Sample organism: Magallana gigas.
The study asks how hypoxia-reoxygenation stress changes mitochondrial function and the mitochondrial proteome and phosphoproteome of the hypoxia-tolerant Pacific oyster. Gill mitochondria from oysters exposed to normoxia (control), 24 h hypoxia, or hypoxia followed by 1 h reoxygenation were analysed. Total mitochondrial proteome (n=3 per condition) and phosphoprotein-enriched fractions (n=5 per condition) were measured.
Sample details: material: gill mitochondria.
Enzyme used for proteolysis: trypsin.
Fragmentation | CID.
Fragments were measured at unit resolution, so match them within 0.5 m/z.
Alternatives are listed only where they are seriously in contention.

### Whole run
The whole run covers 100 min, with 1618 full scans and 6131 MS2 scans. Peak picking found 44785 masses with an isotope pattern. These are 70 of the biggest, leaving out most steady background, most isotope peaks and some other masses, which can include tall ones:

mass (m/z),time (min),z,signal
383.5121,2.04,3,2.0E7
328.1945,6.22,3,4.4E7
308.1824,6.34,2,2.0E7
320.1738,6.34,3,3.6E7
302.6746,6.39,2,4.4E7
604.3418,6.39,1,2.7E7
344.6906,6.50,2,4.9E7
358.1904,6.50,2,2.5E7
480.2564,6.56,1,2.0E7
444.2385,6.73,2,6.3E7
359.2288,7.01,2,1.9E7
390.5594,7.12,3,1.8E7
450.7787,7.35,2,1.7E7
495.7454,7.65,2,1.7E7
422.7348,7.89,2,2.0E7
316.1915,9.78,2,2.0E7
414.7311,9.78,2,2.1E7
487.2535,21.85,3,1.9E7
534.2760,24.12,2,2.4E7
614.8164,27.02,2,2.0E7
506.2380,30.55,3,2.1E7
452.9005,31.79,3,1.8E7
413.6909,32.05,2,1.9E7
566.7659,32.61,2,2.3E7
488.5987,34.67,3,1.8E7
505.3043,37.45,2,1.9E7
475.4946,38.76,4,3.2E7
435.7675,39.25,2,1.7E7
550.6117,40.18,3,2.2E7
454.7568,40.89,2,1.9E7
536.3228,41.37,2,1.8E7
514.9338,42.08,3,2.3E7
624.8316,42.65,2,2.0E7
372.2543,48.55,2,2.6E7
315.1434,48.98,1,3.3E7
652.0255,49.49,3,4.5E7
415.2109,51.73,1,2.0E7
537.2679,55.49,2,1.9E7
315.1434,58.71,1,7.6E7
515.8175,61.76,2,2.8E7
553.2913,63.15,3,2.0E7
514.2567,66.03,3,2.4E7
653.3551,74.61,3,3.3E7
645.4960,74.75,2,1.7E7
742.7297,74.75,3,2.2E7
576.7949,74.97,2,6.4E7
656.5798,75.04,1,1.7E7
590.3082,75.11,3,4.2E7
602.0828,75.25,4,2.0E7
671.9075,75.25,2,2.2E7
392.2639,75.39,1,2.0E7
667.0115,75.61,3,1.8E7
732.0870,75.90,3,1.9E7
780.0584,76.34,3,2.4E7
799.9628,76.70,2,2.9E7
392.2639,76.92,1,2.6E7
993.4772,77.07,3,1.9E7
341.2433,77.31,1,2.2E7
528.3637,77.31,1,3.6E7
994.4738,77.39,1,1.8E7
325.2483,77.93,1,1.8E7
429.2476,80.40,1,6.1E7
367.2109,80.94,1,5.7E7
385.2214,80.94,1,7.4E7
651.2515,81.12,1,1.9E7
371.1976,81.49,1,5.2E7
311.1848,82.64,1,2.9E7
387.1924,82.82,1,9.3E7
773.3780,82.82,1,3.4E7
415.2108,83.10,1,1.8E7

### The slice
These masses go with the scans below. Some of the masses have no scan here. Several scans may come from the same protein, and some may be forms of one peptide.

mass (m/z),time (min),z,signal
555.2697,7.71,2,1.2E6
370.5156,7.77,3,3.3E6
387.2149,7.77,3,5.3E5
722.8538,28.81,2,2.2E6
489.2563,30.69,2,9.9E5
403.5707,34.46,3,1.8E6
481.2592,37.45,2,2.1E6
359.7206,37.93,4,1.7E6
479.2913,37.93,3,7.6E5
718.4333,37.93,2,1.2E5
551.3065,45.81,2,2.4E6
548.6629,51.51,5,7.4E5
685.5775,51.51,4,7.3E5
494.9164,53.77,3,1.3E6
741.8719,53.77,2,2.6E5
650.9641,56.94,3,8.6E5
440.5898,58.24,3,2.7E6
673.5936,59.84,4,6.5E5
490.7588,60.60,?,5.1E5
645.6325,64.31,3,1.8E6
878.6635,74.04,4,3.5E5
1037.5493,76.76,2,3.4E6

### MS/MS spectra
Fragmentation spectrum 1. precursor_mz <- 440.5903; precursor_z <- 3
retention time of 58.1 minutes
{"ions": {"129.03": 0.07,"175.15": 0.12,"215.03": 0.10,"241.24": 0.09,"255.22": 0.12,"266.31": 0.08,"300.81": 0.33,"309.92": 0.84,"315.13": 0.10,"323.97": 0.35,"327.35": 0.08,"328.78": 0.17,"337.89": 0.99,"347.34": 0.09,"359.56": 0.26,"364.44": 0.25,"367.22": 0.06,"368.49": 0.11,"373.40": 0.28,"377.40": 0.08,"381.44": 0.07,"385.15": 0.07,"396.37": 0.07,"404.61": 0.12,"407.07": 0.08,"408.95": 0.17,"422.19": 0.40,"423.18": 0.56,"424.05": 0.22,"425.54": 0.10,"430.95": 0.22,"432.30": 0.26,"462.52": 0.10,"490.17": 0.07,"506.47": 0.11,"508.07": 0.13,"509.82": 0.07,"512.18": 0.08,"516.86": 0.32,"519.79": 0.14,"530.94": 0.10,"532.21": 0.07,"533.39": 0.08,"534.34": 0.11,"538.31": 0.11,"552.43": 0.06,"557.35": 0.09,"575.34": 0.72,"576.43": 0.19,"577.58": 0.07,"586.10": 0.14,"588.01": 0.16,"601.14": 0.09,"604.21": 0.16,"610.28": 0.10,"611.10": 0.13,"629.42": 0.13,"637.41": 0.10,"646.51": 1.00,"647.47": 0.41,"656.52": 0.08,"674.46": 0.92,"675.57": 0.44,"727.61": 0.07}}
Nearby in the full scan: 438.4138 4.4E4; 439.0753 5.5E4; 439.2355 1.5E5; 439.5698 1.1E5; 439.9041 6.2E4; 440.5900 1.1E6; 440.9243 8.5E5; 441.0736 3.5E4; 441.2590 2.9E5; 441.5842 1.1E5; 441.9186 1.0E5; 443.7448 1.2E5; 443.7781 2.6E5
Labelled peaks:
ion	m/z
y5	575.34
y6	674.46
y6++	337.89
y8++	423.18
b3	347.34
b5	533.39
b6	646.51
b6++	323.97
b7++	373.40
y6-H2O	656.52
b7-H2O	727.61
y5 isotope	576.43
b6 isotope	647.47
y6 isotope	675.57
Suggested sequence: AKFEGIVESLVK
Probability: 0.40
Competing matches: nothing close

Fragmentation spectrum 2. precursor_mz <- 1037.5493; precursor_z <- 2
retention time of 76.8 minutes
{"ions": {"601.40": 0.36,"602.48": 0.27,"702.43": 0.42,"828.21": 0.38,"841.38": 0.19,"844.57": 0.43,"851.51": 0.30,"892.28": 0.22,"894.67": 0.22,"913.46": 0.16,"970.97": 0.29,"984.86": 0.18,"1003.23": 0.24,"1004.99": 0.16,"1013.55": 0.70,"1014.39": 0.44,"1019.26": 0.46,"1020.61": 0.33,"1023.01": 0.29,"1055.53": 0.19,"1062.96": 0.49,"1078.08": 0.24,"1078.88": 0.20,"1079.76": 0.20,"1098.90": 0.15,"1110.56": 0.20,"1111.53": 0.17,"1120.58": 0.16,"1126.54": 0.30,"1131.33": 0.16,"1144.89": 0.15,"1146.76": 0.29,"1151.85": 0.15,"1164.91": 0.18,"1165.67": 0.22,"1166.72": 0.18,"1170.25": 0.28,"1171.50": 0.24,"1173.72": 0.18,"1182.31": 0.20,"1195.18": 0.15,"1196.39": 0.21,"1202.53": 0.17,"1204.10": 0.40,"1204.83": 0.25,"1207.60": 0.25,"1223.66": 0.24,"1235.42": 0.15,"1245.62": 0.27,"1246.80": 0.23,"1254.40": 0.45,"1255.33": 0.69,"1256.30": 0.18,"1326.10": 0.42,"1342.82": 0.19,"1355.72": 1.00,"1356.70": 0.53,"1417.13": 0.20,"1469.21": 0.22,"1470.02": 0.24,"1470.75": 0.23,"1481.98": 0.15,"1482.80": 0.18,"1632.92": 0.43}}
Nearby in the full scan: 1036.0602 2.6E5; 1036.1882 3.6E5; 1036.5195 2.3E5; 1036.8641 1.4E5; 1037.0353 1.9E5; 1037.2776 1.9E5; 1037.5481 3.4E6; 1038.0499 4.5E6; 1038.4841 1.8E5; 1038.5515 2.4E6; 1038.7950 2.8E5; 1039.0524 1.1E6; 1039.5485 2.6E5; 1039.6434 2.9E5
Labelled peaks:
ion	m/z
y5	601.40
y7	851.51
y11	1355.72
y12	1470.02
y13	1632.92
b10	1110.56
b11	1223.66
b7-NH3	702.43
y11 isotope	1356.70
Suggested sequence: AADIAYNPFFLSYIIVEK
Probability: 0.90
Competing matches: nothing close

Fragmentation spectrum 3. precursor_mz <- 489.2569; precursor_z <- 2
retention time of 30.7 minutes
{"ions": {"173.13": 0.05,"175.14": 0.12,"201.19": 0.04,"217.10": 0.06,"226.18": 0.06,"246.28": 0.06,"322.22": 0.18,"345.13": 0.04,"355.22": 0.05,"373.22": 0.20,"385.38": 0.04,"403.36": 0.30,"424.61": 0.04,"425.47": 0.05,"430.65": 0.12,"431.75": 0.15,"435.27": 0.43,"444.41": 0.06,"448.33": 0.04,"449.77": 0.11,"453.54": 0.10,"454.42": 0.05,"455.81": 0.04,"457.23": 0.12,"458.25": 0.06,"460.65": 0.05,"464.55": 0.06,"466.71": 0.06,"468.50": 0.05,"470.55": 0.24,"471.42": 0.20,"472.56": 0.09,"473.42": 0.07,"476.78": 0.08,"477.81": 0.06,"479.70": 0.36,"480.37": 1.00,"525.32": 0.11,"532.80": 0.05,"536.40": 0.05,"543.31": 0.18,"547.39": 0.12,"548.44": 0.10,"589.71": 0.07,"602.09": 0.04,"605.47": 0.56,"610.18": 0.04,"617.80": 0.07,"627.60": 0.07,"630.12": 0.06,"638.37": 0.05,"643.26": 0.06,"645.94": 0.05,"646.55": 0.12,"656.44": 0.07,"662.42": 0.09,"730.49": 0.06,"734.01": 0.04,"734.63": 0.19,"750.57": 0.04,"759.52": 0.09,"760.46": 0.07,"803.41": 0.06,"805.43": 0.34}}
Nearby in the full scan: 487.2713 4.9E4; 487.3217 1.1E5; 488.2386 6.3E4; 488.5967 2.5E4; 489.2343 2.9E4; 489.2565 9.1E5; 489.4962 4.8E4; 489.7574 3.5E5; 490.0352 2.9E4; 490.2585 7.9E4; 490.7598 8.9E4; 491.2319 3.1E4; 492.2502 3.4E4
Labelled peaks:
ion	m/z
y1	175.14
y2	322.22
y3	435.27
y5	605.47
y7	805.43
y7++	403.36
b2	173.13
b4	373.22
b6	543.31
b7	656.44
b8	803.41
b3-H2O	226.18
b4-H2O	355.22
b6-H2O	525.32
b7-H2O	638.37
precursor-H2O++	480.37
Suggested sequence: ATAEGILM[Oxidation]R
Probability: 0.99
Competing matches: nothing close

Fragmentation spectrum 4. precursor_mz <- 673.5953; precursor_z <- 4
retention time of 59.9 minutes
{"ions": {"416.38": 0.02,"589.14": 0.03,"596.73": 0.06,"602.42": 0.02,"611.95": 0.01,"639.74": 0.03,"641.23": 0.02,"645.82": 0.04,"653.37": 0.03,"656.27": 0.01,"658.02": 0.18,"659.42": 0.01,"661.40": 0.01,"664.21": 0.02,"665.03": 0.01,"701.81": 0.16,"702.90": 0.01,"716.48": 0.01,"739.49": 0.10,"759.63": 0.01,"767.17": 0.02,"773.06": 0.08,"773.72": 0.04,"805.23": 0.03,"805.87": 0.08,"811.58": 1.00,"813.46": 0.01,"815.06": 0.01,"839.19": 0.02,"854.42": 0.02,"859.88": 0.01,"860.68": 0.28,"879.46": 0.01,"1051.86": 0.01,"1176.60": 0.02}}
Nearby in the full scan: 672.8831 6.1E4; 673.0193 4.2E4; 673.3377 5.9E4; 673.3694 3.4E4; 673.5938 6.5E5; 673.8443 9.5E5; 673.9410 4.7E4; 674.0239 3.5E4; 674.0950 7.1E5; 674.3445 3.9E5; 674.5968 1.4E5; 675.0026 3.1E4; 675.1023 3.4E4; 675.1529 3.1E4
Labelled peaks:
ion	m/z
y10++	589.14
y15+++	596.73
y16+++	639.74
y19+++	739.49
y20+++	773.06
y21+++	811.58
y18+++ or y12-NH3++	701.81
Suggested sequence: IM[Oxidation]DTIGEELRVNKPEAYNWVAAR
Probability: 0.99
Competing matches: nothing close

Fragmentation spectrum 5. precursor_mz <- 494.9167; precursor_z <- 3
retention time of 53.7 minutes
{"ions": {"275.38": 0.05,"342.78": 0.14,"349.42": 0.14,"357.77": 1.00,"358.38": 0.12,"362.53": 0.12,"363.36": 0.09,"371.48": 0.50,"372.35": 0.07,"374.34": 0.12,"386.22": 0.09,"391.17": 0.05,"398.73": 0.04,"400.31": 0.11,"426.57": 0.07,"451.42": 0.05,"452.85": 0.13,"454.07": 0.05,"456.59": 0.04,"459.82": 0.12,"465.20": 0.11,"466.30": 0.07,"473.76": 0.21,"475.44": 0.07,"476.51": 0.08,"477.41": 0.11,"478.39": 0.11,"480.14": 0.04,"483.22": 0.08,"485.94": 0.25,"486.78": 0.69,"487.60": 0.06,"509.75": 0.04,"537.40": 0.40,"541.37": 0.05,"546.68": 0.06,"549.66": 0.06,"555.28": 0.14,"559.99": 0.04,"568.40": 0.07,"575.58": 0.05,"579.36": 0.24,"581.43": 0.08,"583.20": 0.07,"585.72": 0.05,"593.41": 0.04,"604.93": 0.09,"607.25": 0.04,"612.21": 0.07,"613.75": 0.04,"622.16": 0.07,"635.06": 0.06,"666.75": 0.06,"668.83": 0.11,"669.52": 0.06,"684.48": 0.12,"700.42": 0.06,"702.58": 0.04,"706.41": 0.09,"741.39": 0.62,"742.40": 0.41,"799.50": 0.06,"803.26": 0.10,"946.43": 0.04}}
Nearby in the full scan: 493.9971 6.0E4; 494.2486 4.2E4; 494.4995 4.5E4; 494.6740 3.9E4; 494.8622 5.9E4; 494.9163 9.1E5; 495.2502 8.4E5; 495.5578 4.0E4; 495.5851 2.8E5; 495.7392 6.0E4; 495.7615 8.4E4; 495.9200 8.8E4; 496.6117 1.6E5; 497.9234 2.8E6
Labelled peaks:
ion	m/z
y2	275.38
y3	374.34
y4	537.40
y5	684.48
y5++	342.78
y6	741.39
y6++	371.48
y7++	452.85
y10++	635.06
b5	579.36
b7	799.50
b7++	400.31
b8	946.43
b8++	473.76
b9++	555.28
b10++	604.93
b11++	668.83
Suggested sequence: DVHNLYGFYVQK
Probability: 0.99
Competing matches: nothing close

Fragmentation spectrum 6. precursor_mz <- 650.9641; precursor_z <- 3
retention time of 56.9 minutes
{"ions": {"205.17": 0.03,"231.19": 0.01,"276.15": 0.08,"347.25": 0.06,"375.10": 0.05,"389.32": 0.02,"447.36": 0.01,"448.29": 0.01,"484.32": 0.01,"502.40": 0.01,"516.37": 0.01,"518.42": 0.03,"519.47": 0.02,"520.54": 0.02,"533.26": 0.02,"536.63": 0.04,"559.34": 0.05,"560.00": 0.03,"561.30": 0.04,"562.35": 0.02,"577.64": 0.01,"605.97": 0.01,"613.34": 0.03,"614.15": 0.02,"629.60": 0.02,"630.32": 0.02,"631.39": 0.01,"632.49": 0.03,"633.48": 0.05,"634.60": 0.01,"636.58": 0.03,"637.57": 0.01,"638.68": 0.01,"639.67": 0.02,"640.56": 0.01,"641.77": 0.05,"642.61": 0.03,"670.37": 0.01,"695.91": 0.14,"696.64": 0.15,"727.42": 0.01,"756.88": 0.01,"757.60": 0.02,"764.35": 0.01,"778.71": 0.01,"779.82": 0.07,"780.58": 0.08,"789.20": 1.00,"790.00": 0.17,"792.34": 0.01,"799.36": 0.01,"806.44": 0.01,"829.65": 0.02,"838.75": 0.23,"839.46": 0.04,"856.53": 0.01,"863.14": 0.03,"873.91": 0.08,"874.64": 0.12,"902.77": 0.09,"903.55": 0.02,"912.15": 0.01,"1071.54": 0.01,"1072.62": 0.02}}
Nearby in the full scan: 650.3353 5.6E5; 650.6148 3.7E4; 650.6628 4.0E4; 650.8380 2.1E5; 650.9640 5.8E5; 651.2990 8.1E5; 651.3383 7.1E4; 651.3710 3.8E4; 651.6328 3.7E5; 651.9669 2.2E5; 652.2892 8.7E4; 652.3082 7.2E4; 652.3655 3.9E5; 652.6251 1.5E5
Labelled peaks:
ion	m/z
y12++	695.91
y13++	789.20
y14++	838.75
y15++	873.91
b2	205.17
b3	276.15
b4	375.10
b5	561.30
y7-NH3	839.46
y13-H2O++	779.82
b12-H2O++	632.49
a4	347.25
a5	533.26
y16++ or b16++	902.77
b5 isotope	562.35
Suggested sequence: FGAVWTGDNM[Oxidation]GEWSHLK
Probability: 0.99
Competing matches: nothing close

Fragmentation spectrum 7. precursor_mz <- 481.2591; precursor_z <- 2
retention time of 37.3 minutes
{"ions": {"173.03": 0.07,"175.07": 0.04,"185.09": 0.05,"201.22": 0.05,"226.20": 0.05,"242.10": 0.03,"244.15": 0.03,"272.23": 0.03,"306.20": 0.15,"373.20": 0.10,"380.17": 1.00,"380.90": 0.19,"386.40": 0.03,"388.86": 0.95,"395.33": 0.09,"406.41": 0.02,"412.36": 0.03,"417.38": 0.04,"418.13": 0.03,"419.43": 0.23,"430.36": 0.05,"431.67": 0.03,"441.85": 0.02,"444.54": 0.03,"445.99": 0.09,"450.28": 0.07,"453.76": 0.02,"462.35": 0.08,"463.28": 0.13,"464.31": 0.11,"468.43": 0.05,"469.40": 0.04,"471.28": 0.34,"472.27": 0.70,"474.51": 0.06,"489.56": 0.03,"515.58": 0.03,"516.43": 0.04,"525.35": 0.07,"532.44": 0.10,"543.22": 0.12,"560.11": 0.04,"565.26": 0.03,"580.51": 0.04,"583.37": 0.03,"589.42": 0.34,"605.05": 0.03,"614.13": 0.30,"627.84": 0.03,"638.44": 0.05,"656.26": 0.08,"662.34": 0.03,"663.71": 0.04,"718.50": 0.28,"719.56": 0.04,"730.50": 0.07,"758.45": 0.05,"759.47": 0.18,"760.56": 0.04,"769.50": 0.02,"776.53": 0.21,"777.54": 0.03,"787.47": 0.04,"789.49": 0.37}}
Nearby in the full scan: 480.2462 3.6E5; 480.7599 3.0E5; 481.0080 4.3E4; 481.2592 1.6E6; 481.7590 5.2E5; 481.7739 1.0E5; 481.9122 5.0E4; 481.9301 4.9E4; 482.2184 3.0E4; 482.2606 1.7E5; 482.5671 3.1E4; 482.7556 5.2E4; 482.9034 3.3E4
Compared with scan 3, the neutral mass is about 16.00 Da lighter. Shared peaks include that scan's b2, b4, b6, b7 and y1. Shifted by that mass: scan 3's b8 to 787.47, y2 to 306.20, y3 to 419.43, y5 to 589.42, y7 to 789.49.
Labelled peaks:
ion	m/z
y1	175.07
y2	306.20
y3	419.43
y4	532.44
y5	589.42
y6	718.50
y7	789.49
y7++	395.33
y8++	445.99
b2	173.03
b3	244.15
b4	373.20
b5	430.36
b6	543.22
b7	656.26
b8	787.47
b3-H2O	226.20
b6-H2O	525.35
b7-H2O	638.44
b8-H2O	769.50
a8	759.47
precursor-H2O++	472.27
y6 isotope	719.56
Suggested sequence: ATAEGILMR
Probability: 0.99
Competing matches: nothing close

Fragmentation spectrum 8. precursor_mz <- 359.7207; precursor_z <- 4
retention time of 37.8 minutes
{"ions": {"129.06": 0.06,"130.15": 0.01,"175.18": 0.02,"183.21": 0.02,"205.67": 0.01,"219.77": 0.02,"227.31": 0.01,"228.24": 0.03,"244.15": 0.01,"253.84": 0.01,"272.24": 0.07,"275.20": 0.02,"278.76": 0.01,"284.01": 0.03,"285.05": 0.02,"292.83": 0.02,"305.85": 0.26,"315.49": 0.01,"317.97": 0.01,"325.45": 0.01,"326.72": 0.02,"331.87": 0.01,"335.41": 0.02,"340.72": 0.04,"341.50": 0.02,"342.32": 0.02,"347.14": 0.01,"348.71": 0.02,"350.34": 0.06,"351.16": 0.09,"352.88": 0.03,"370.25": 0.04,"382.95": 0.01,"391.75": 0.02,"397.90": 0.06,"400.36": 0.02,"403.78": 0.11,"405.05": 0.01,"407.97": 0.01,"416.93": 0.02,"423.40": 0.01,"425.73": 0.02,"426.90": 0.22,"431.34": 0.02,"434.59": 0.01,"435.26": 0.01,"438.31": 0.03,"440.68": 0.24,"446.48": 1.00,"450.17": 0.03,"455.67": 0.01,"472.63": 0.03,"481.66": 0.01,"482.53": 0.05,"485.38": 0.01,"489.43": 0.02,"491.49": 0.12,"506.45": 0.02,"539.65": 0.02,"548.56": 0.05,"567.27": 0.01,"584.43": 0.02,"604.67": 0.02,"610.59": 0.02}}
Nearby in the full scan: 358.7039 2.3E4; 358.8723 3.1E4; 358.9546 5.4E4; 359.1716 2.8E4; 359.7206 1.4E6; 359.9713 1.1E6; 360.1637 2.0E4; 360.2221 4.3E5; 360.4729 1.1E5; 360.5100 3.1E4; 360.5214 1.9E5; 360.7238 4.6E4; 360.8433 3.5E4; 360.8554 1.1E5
Labelled peaks:
ion	m/z
y2	272.24
y3	400.36
y5	610.59
y5++	305.85
y6++	370.25
y7++	426.90
y8++	491.49
y9++	548.56
y10+++	403.78
y11+++	446.48
b2	228.24
b5++	292.83
b4-NH3	438.31
y11-H2O+++ or y11-NH3+++	440.68
Suggested sequence: VKINELEPLKPR
Probability: 0.99
Competing matches: nothing close

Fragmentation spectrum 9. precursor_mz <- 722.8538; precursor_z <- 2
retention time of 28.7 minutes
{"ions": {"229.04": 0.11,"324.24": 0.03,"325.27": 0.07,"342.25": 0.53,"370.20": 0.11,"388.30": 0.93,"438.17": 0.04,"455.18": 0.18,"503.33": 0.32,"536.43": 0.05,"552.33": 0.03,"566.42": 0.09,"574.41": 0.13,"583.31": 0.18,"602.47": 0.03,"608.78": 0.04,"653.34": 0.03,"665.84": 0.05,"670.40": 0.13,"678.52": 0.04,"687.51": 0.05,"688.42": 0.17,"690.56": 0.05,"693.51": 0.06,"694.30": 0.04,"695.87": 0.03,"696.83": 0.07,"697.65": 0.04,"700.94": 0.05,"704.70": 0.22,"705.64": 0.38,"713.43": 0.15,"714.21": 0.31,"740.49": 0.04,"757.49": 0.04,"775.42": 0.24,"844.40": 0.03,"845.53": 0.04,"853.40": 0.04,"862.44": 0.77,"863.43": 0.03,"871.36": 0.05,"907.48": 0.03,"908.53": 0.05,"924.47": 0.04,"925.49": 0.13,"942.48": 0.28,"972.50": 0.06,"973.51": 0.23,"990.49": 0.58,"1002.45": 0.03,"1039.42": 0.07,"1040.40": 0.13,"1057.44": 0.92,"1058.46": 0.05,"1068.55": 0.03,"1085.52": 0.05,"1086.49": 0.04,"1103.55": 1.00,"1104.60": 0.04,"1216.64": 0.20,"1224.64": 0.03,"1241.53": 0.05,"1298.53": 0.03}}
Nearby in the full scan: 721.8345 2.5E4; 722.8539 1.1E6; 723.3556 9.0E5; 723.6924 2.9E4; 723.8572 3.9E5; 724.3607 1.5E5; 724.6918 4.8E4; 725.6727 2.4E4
Labelled peaks:
ion	m/z
y4	388.30
y5	503.33
y6	574.41
y7	688.42
y8	775.42
y9	862.44
y10	990.49
y11	1103.55
y11++	552.33
y12	1216.64
y13++	665.84
b2	229.04
b3	342.25
b4	455.18
b5	583.31
b6	670.40
b8	871.36
b9	942.48
b10	1057.44
b12	1241.53
b13	1298.53
y4-H2O	370.20
y9-H2O	844.40
y10-H2O	972.50
y10-NH3	973.51
y11-H2O	1085.52
b3-H2O	324.24
b3-NH3	325.27
b5-NH3	566.42
b6-NH3	653.34
b7-NH3	740.49
b8-H2O	853.40
b9-H2O	924.47
b9-NH3	925.49
b10-H2O	1039.42
b12-NH3	1224.64
precursor-H2O++	714.21
y9 isotope	863.43
b10 isotope	1058.46
y11 isotope	1104.60
Suggested sequence: NNILQSSNADPSGK
Probability: 0.99
Competing matches: nothing close

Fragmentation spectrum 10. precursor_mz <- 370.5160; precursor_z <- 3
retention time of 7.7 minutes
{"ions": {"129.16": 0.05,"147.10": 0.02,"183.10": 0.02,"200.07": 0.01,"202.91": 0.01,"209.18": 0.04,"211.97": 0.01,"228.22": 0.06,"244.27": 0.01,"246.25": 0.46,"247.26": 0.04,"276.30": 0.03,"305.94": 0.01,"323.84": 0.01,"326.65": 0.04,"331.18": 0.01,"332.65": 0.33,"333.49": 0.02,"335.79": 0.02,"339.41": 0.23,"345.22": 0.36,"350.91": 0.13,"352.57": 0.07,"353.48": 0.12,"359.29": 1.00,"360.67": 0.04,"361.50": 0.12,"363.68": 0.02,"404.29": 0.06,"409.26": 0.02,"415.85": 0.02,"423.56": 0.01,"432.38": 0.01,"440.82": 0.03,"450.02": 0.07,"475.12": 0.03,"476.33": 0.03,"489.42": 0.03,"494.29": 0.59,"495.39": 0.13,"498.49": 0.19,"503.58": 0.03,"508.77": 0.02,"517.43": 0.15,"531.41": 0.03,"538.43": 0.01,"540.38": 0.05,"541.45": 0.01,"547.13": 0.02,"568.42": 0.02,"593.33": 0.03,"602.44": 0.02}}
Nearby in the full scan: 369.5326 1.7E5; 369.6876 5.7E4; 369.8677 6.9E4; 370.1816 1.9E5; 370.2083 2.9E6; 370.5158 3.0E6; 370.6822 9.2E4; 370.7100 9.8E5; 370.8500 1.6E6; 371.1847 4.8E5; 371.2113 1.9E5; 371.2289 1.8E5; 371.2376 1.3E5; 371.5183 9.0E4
Labelled peaks:
ion	m/z
y2	276.30
y3	404.29
y4	517.43
y7++	450.02
y8++	498.49
y8+++	332.65
b5	593.33
b6++	353.48
Suggested sequence: NPDHELQTR
Probability: 0.95
Competing matches: nothing close

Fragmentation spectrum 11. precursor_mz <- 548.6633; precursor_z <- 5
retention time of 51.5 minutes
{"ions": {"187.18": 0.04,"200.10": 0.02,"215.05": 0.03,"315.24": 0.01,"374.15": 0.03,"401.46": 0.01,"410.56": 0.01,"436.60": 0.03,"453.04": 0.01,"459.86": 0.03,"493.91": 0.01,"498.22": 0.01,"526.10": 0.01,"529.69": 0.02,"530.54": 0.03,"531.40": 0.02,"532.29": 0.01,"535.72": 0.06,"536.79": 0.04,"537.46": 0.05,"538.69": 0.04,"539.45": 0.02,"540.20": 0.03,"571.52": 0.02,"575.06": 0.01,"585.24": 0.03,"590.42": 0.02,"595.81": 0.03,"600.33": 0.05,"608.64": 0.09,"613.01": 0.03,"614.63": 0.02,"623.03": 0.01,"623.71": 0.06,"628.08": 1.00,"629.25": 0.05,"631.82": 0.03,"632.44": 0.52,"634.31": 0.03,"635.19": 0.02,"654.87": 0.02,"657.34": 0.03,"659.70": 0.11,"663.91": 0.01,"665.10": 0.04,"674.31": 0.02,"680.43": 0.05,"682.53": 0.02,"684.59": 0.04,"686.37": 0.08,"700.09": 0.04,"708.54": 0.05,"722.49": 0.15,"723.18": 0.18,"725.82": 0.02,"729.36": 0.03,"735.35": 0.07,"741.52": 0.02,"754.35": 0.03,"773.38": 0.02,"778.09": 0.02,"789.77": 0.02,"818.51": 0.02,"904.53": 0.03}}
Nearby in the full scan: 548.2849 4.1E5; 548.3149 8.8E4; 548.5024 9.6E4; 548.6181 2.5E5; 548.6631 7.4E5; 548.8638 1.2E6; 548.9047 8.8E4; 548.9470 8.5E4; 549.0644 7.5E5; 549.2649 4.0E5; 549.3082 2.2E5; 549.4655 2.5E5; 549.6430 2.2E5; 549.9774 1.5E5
Labelled peaks:
ion	m/z
y4	537.46
y7	904.53
y15+++	628.08
b18+++	686.37
a2	187.18
Suggested sequence: DVQHYGGTENRDVHNLYGFYVQK
Probability: 0.99
Competing matches: nothing close

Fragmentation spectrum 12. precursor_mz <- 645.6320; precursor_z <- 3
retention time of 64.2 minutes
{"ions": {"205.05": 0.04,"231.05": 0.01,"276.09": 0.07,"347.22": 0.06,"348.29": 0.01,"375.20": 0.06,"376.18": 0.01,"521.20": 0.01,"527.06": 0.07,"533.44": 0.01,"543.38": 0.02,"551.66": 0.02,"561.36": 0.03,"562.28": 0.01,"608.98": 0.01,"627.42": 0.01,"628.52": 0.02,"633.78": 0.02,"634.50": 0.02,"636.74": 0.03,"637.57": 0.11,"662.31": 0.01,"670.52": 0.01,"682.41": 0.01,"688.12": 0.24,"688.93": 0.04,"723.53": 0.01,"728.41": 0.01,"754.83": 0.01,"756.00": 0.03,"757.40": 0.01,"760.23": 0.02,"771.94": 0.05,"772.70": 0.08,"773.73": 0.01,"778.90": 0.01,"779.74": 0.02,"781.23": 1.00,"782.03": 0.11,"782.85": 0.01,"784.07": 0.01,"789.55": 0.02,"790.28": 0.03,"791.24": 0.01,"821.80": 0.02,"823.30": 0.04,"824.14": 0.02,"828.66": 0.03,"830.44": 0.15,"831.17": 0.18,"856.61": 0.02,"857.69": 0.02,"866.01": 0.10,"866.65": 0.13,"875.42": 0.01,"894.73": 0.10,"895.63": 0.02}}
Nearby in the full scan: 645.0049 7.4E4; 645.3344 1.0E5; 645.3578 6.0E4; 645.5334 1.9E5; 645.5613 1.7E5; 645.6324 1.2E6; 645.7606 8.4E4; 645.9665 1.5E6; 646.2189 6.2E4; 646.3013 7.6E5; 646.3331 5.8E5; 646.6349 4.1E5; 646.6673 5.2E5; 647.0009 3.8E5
Relative to scan 6, this peptide measures about 16.00 Da lighter. The peaks in common include that scan's b2, b3, b4 and b5. Shifted by that mass, divided by the ion's charge: scan 6's y12++ to 688.12, y13++ to 781.23, y14++ to 830.44, y15++ to 866.01.
Labelled peaks:
ion	m/z
y11++	637.57
y12++	688.12
y13++	781.23
y14++	830.44
y15++	866.01
b2	205.05
b3	276.09
b4	375.20
b5	561.36
y13-H2O++	771.94
a4	347.22
y16++ or b16++	894.73
b4 isotope	376.18
b5 isotope	562.28
Suggested sequence: FGAVWTGDNMGEWSHLK
Probability: 0.99
Competing matches: nothing close

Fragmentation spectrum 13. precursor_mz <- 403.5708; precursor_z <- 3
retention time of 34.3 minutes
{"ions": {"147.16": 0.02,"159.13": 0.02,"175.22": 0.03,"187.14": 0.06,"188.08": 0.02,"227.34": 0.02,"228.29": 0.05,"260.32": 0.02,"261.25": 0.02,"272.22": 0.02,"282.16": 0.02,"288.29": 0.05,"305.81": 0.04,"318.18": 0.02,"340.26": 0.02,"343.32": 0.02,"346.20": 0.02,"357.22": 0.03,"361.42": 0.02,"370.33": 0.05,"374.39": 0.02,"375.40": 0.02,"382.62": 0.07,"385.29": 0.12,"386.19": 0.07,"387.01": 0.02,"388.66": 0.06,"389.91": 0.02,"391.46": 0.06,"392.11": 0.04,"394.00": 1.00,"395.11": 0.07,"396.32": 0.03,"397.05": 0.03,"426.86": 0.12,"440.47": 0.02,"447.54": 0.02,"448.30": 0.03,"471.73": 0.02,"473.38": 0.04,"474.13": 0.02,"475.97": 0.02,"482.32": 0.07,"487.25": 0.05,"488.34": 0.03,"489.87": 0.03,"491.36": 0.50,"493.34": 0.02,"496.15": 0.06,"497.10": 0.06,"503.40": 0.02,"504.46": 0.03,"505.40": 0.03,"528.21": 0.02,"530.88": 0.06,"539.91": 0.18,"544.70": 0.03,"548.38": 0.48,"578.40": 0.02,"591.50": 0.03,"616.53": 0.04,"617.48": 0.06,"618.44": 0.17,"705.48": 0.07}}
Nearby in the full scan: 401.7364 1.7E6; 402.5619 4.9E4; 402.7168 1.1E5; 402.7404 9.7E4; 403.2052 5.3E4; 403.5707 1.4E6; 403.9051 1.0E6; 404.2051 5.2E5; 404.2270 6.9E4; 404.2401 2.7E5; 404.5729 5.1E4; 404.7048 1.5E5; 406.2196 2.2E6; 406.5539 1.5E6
Compared with scan 8, this peptide measures about 227.16 Da lighter. The peaks in common include that scan's y5++, y6++, y7++, y8++ and y9++.
Labelled peaks:
ion	m/z
y1	175.22
y5++	305.81
y6++	370.33
y7++	426.86
y8++	491.36
y9++	548.38
b3	357.22
Suggested sequence: INELEPLKPR
Probability: 0.98
Competing matches: nothing close

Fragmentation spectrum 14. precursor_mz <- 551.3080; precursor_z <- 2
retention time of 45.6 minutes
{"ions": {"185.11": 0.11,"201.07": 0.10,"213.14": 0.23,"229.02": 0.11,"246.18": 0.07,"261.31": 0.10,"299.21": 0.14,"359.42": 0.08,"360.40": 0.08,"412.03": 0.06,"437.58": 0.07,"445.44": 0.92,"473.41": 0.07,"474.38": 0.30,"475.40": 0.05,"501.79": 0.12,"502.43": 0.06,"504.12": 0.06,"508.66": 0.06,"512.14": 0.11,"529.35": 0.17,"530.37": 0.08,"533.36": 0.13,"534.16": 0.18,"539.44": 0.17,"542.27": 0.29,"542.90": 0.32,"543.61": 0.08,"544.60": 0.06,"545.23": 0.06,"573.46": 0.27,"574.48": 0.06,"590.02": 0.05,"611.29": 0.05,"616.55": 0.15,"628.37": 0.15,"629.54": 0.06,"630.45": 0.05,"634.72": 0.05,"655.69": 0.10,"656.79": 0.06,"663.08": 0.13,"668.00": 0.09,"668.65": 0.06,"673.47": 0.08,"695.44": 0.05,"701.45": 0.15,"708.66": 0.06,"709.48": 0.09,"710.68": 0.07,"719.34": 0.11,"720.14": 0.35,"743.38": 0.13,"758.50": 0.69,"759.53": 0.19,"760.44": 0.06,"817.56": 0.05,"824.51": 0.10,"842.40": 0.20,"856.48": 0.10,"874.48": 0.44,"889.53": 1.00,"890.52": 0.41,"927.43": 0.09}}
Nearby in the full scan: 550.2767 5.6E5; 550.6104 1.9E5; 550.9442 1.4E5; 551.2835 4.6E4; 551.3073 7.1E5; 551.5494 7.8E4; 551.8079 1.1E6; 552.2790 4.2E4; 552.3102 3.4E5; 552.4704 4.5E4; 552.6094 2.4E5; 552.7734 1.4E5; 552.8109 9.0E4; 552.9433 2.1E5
Labelled peaks:
ion	m/z
y2	246.18
y3	359.42
y4	474.38
y5	573.46
y6	701.45
y7	758.50
y8	889.53
y8++	445.44
y9++	501.79
b2	213.14
b5	529.35
b6	628.37
b7	743.38
b8	856.48
b9	927.43
precursor-H2O++	542.27
y4 isotope	475.40
b5 isotope	530.37
y5 isotope	574.48
b6 isotope	629.54
y7 isotope	759.53
y8 isotope	890.52
Suggested sequence: VLMGQVDLAR
Probability: 0.99
Competing matches: nothing close

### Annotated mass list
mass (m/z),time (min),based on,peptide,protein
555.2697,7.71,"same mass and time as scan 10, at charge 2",NPDHELQTR,Neutral alpha-glucosidase AB (K1RB91)
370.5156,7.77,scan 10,NPDHELQTR,Neutral alpha-glucosidase AB (K1RB91)
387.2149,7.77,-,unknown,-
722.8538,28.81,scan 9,NNILQSSNADPSGK,Neutral alpha-glucosidase AB (K1RB91)
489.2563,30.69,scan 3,ATAEGILM[Oxidation]R,Neutral alpha-glucosidase AB (K1RB91)
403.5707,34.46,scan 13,INELEPLKPR,Neutral alpha-glucosidase AB (K1RB91)
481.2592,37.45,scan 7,ATAEGILMR,Neutral alpha-glucosidase AB (K1RB91)
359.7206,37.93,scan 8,VKINELEPLKPR,Neutral alpha-glucosidase AB (K1RB91)
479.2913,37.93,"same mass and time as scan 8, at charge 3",VKINELEPLKPR,Neutral alpha-glucosidase AB (K1RB91)
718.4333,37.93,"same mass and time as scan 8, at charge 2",VKINELEPLKPR,Neutral alpha-glucosidase AB (K1RB91)
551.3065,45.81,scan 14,VLMGQVDLAR,Xaa-Pro aminopeptidase 1 (A0A8W8J6N4)
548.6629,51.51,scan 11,DVQHYGGTENRDVHNLYGFYVQK,Neutral alpha-glucosidase AB (K1RB91)
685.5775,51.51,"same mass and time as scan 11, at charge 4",DVQHYGGTENRDVHNLYGFYVQK,Neutral alpha-glucosidase AB (K1RB91)
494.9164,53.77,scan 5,DVHNLYGFYVQK,Neutral alpha-glucosidase AB (K1RB91)
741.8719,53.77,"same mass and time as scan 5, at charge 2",DVHNLYGFYVQK,Neutral alpha-glucosidase AB (K1RB91)
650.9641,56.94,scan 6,FGAVWTGDNM[Oxidation]GEWSHLK,Neutral alpha-glucosidase AB (K1RB91)
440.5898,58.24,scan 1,AKFEGIVESLVK (only a guess),"Stress-70 protein, mitochondrial (K1P9D0), if the peptide is right"
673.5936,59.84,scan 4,IM[Oxidation]DTIGEELRVNKPEAYNWVAAR,Xaa-Pro aminopeptidase 1 (A0A8W8J6N4)
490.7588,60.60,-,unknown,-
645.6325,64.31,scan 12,FGAVWTGDNMGEWSHLK,Neutral alpha-glucosidase AB (K1RB91)
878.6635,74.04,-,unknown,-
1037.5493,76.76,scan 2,AADIAYNPFFLSYIIVEK,Xaa-Pro aminopeptidase 1 (A0A8W8J6N4)

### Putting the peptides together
- Scans 2, 4 and 14: 3 peptides of Xaa-Pro aminopeptidase 1 (A0A8W8J6N4, Magallana gigas). These scans cover residues 275-292, 526-535 and 677-699 of its 731 residues.
- Scans 3, 5, 6, 7, 8, 9, 10, 11, 12 and 13: 8 peptides of Neutral alpha-glucosidase AB (CGI_10028648, K1RB91, Magallana gigas). These scans cover residues 92-103, 550-581, 602-618, 645-653 and 859-872 of its 934 residues.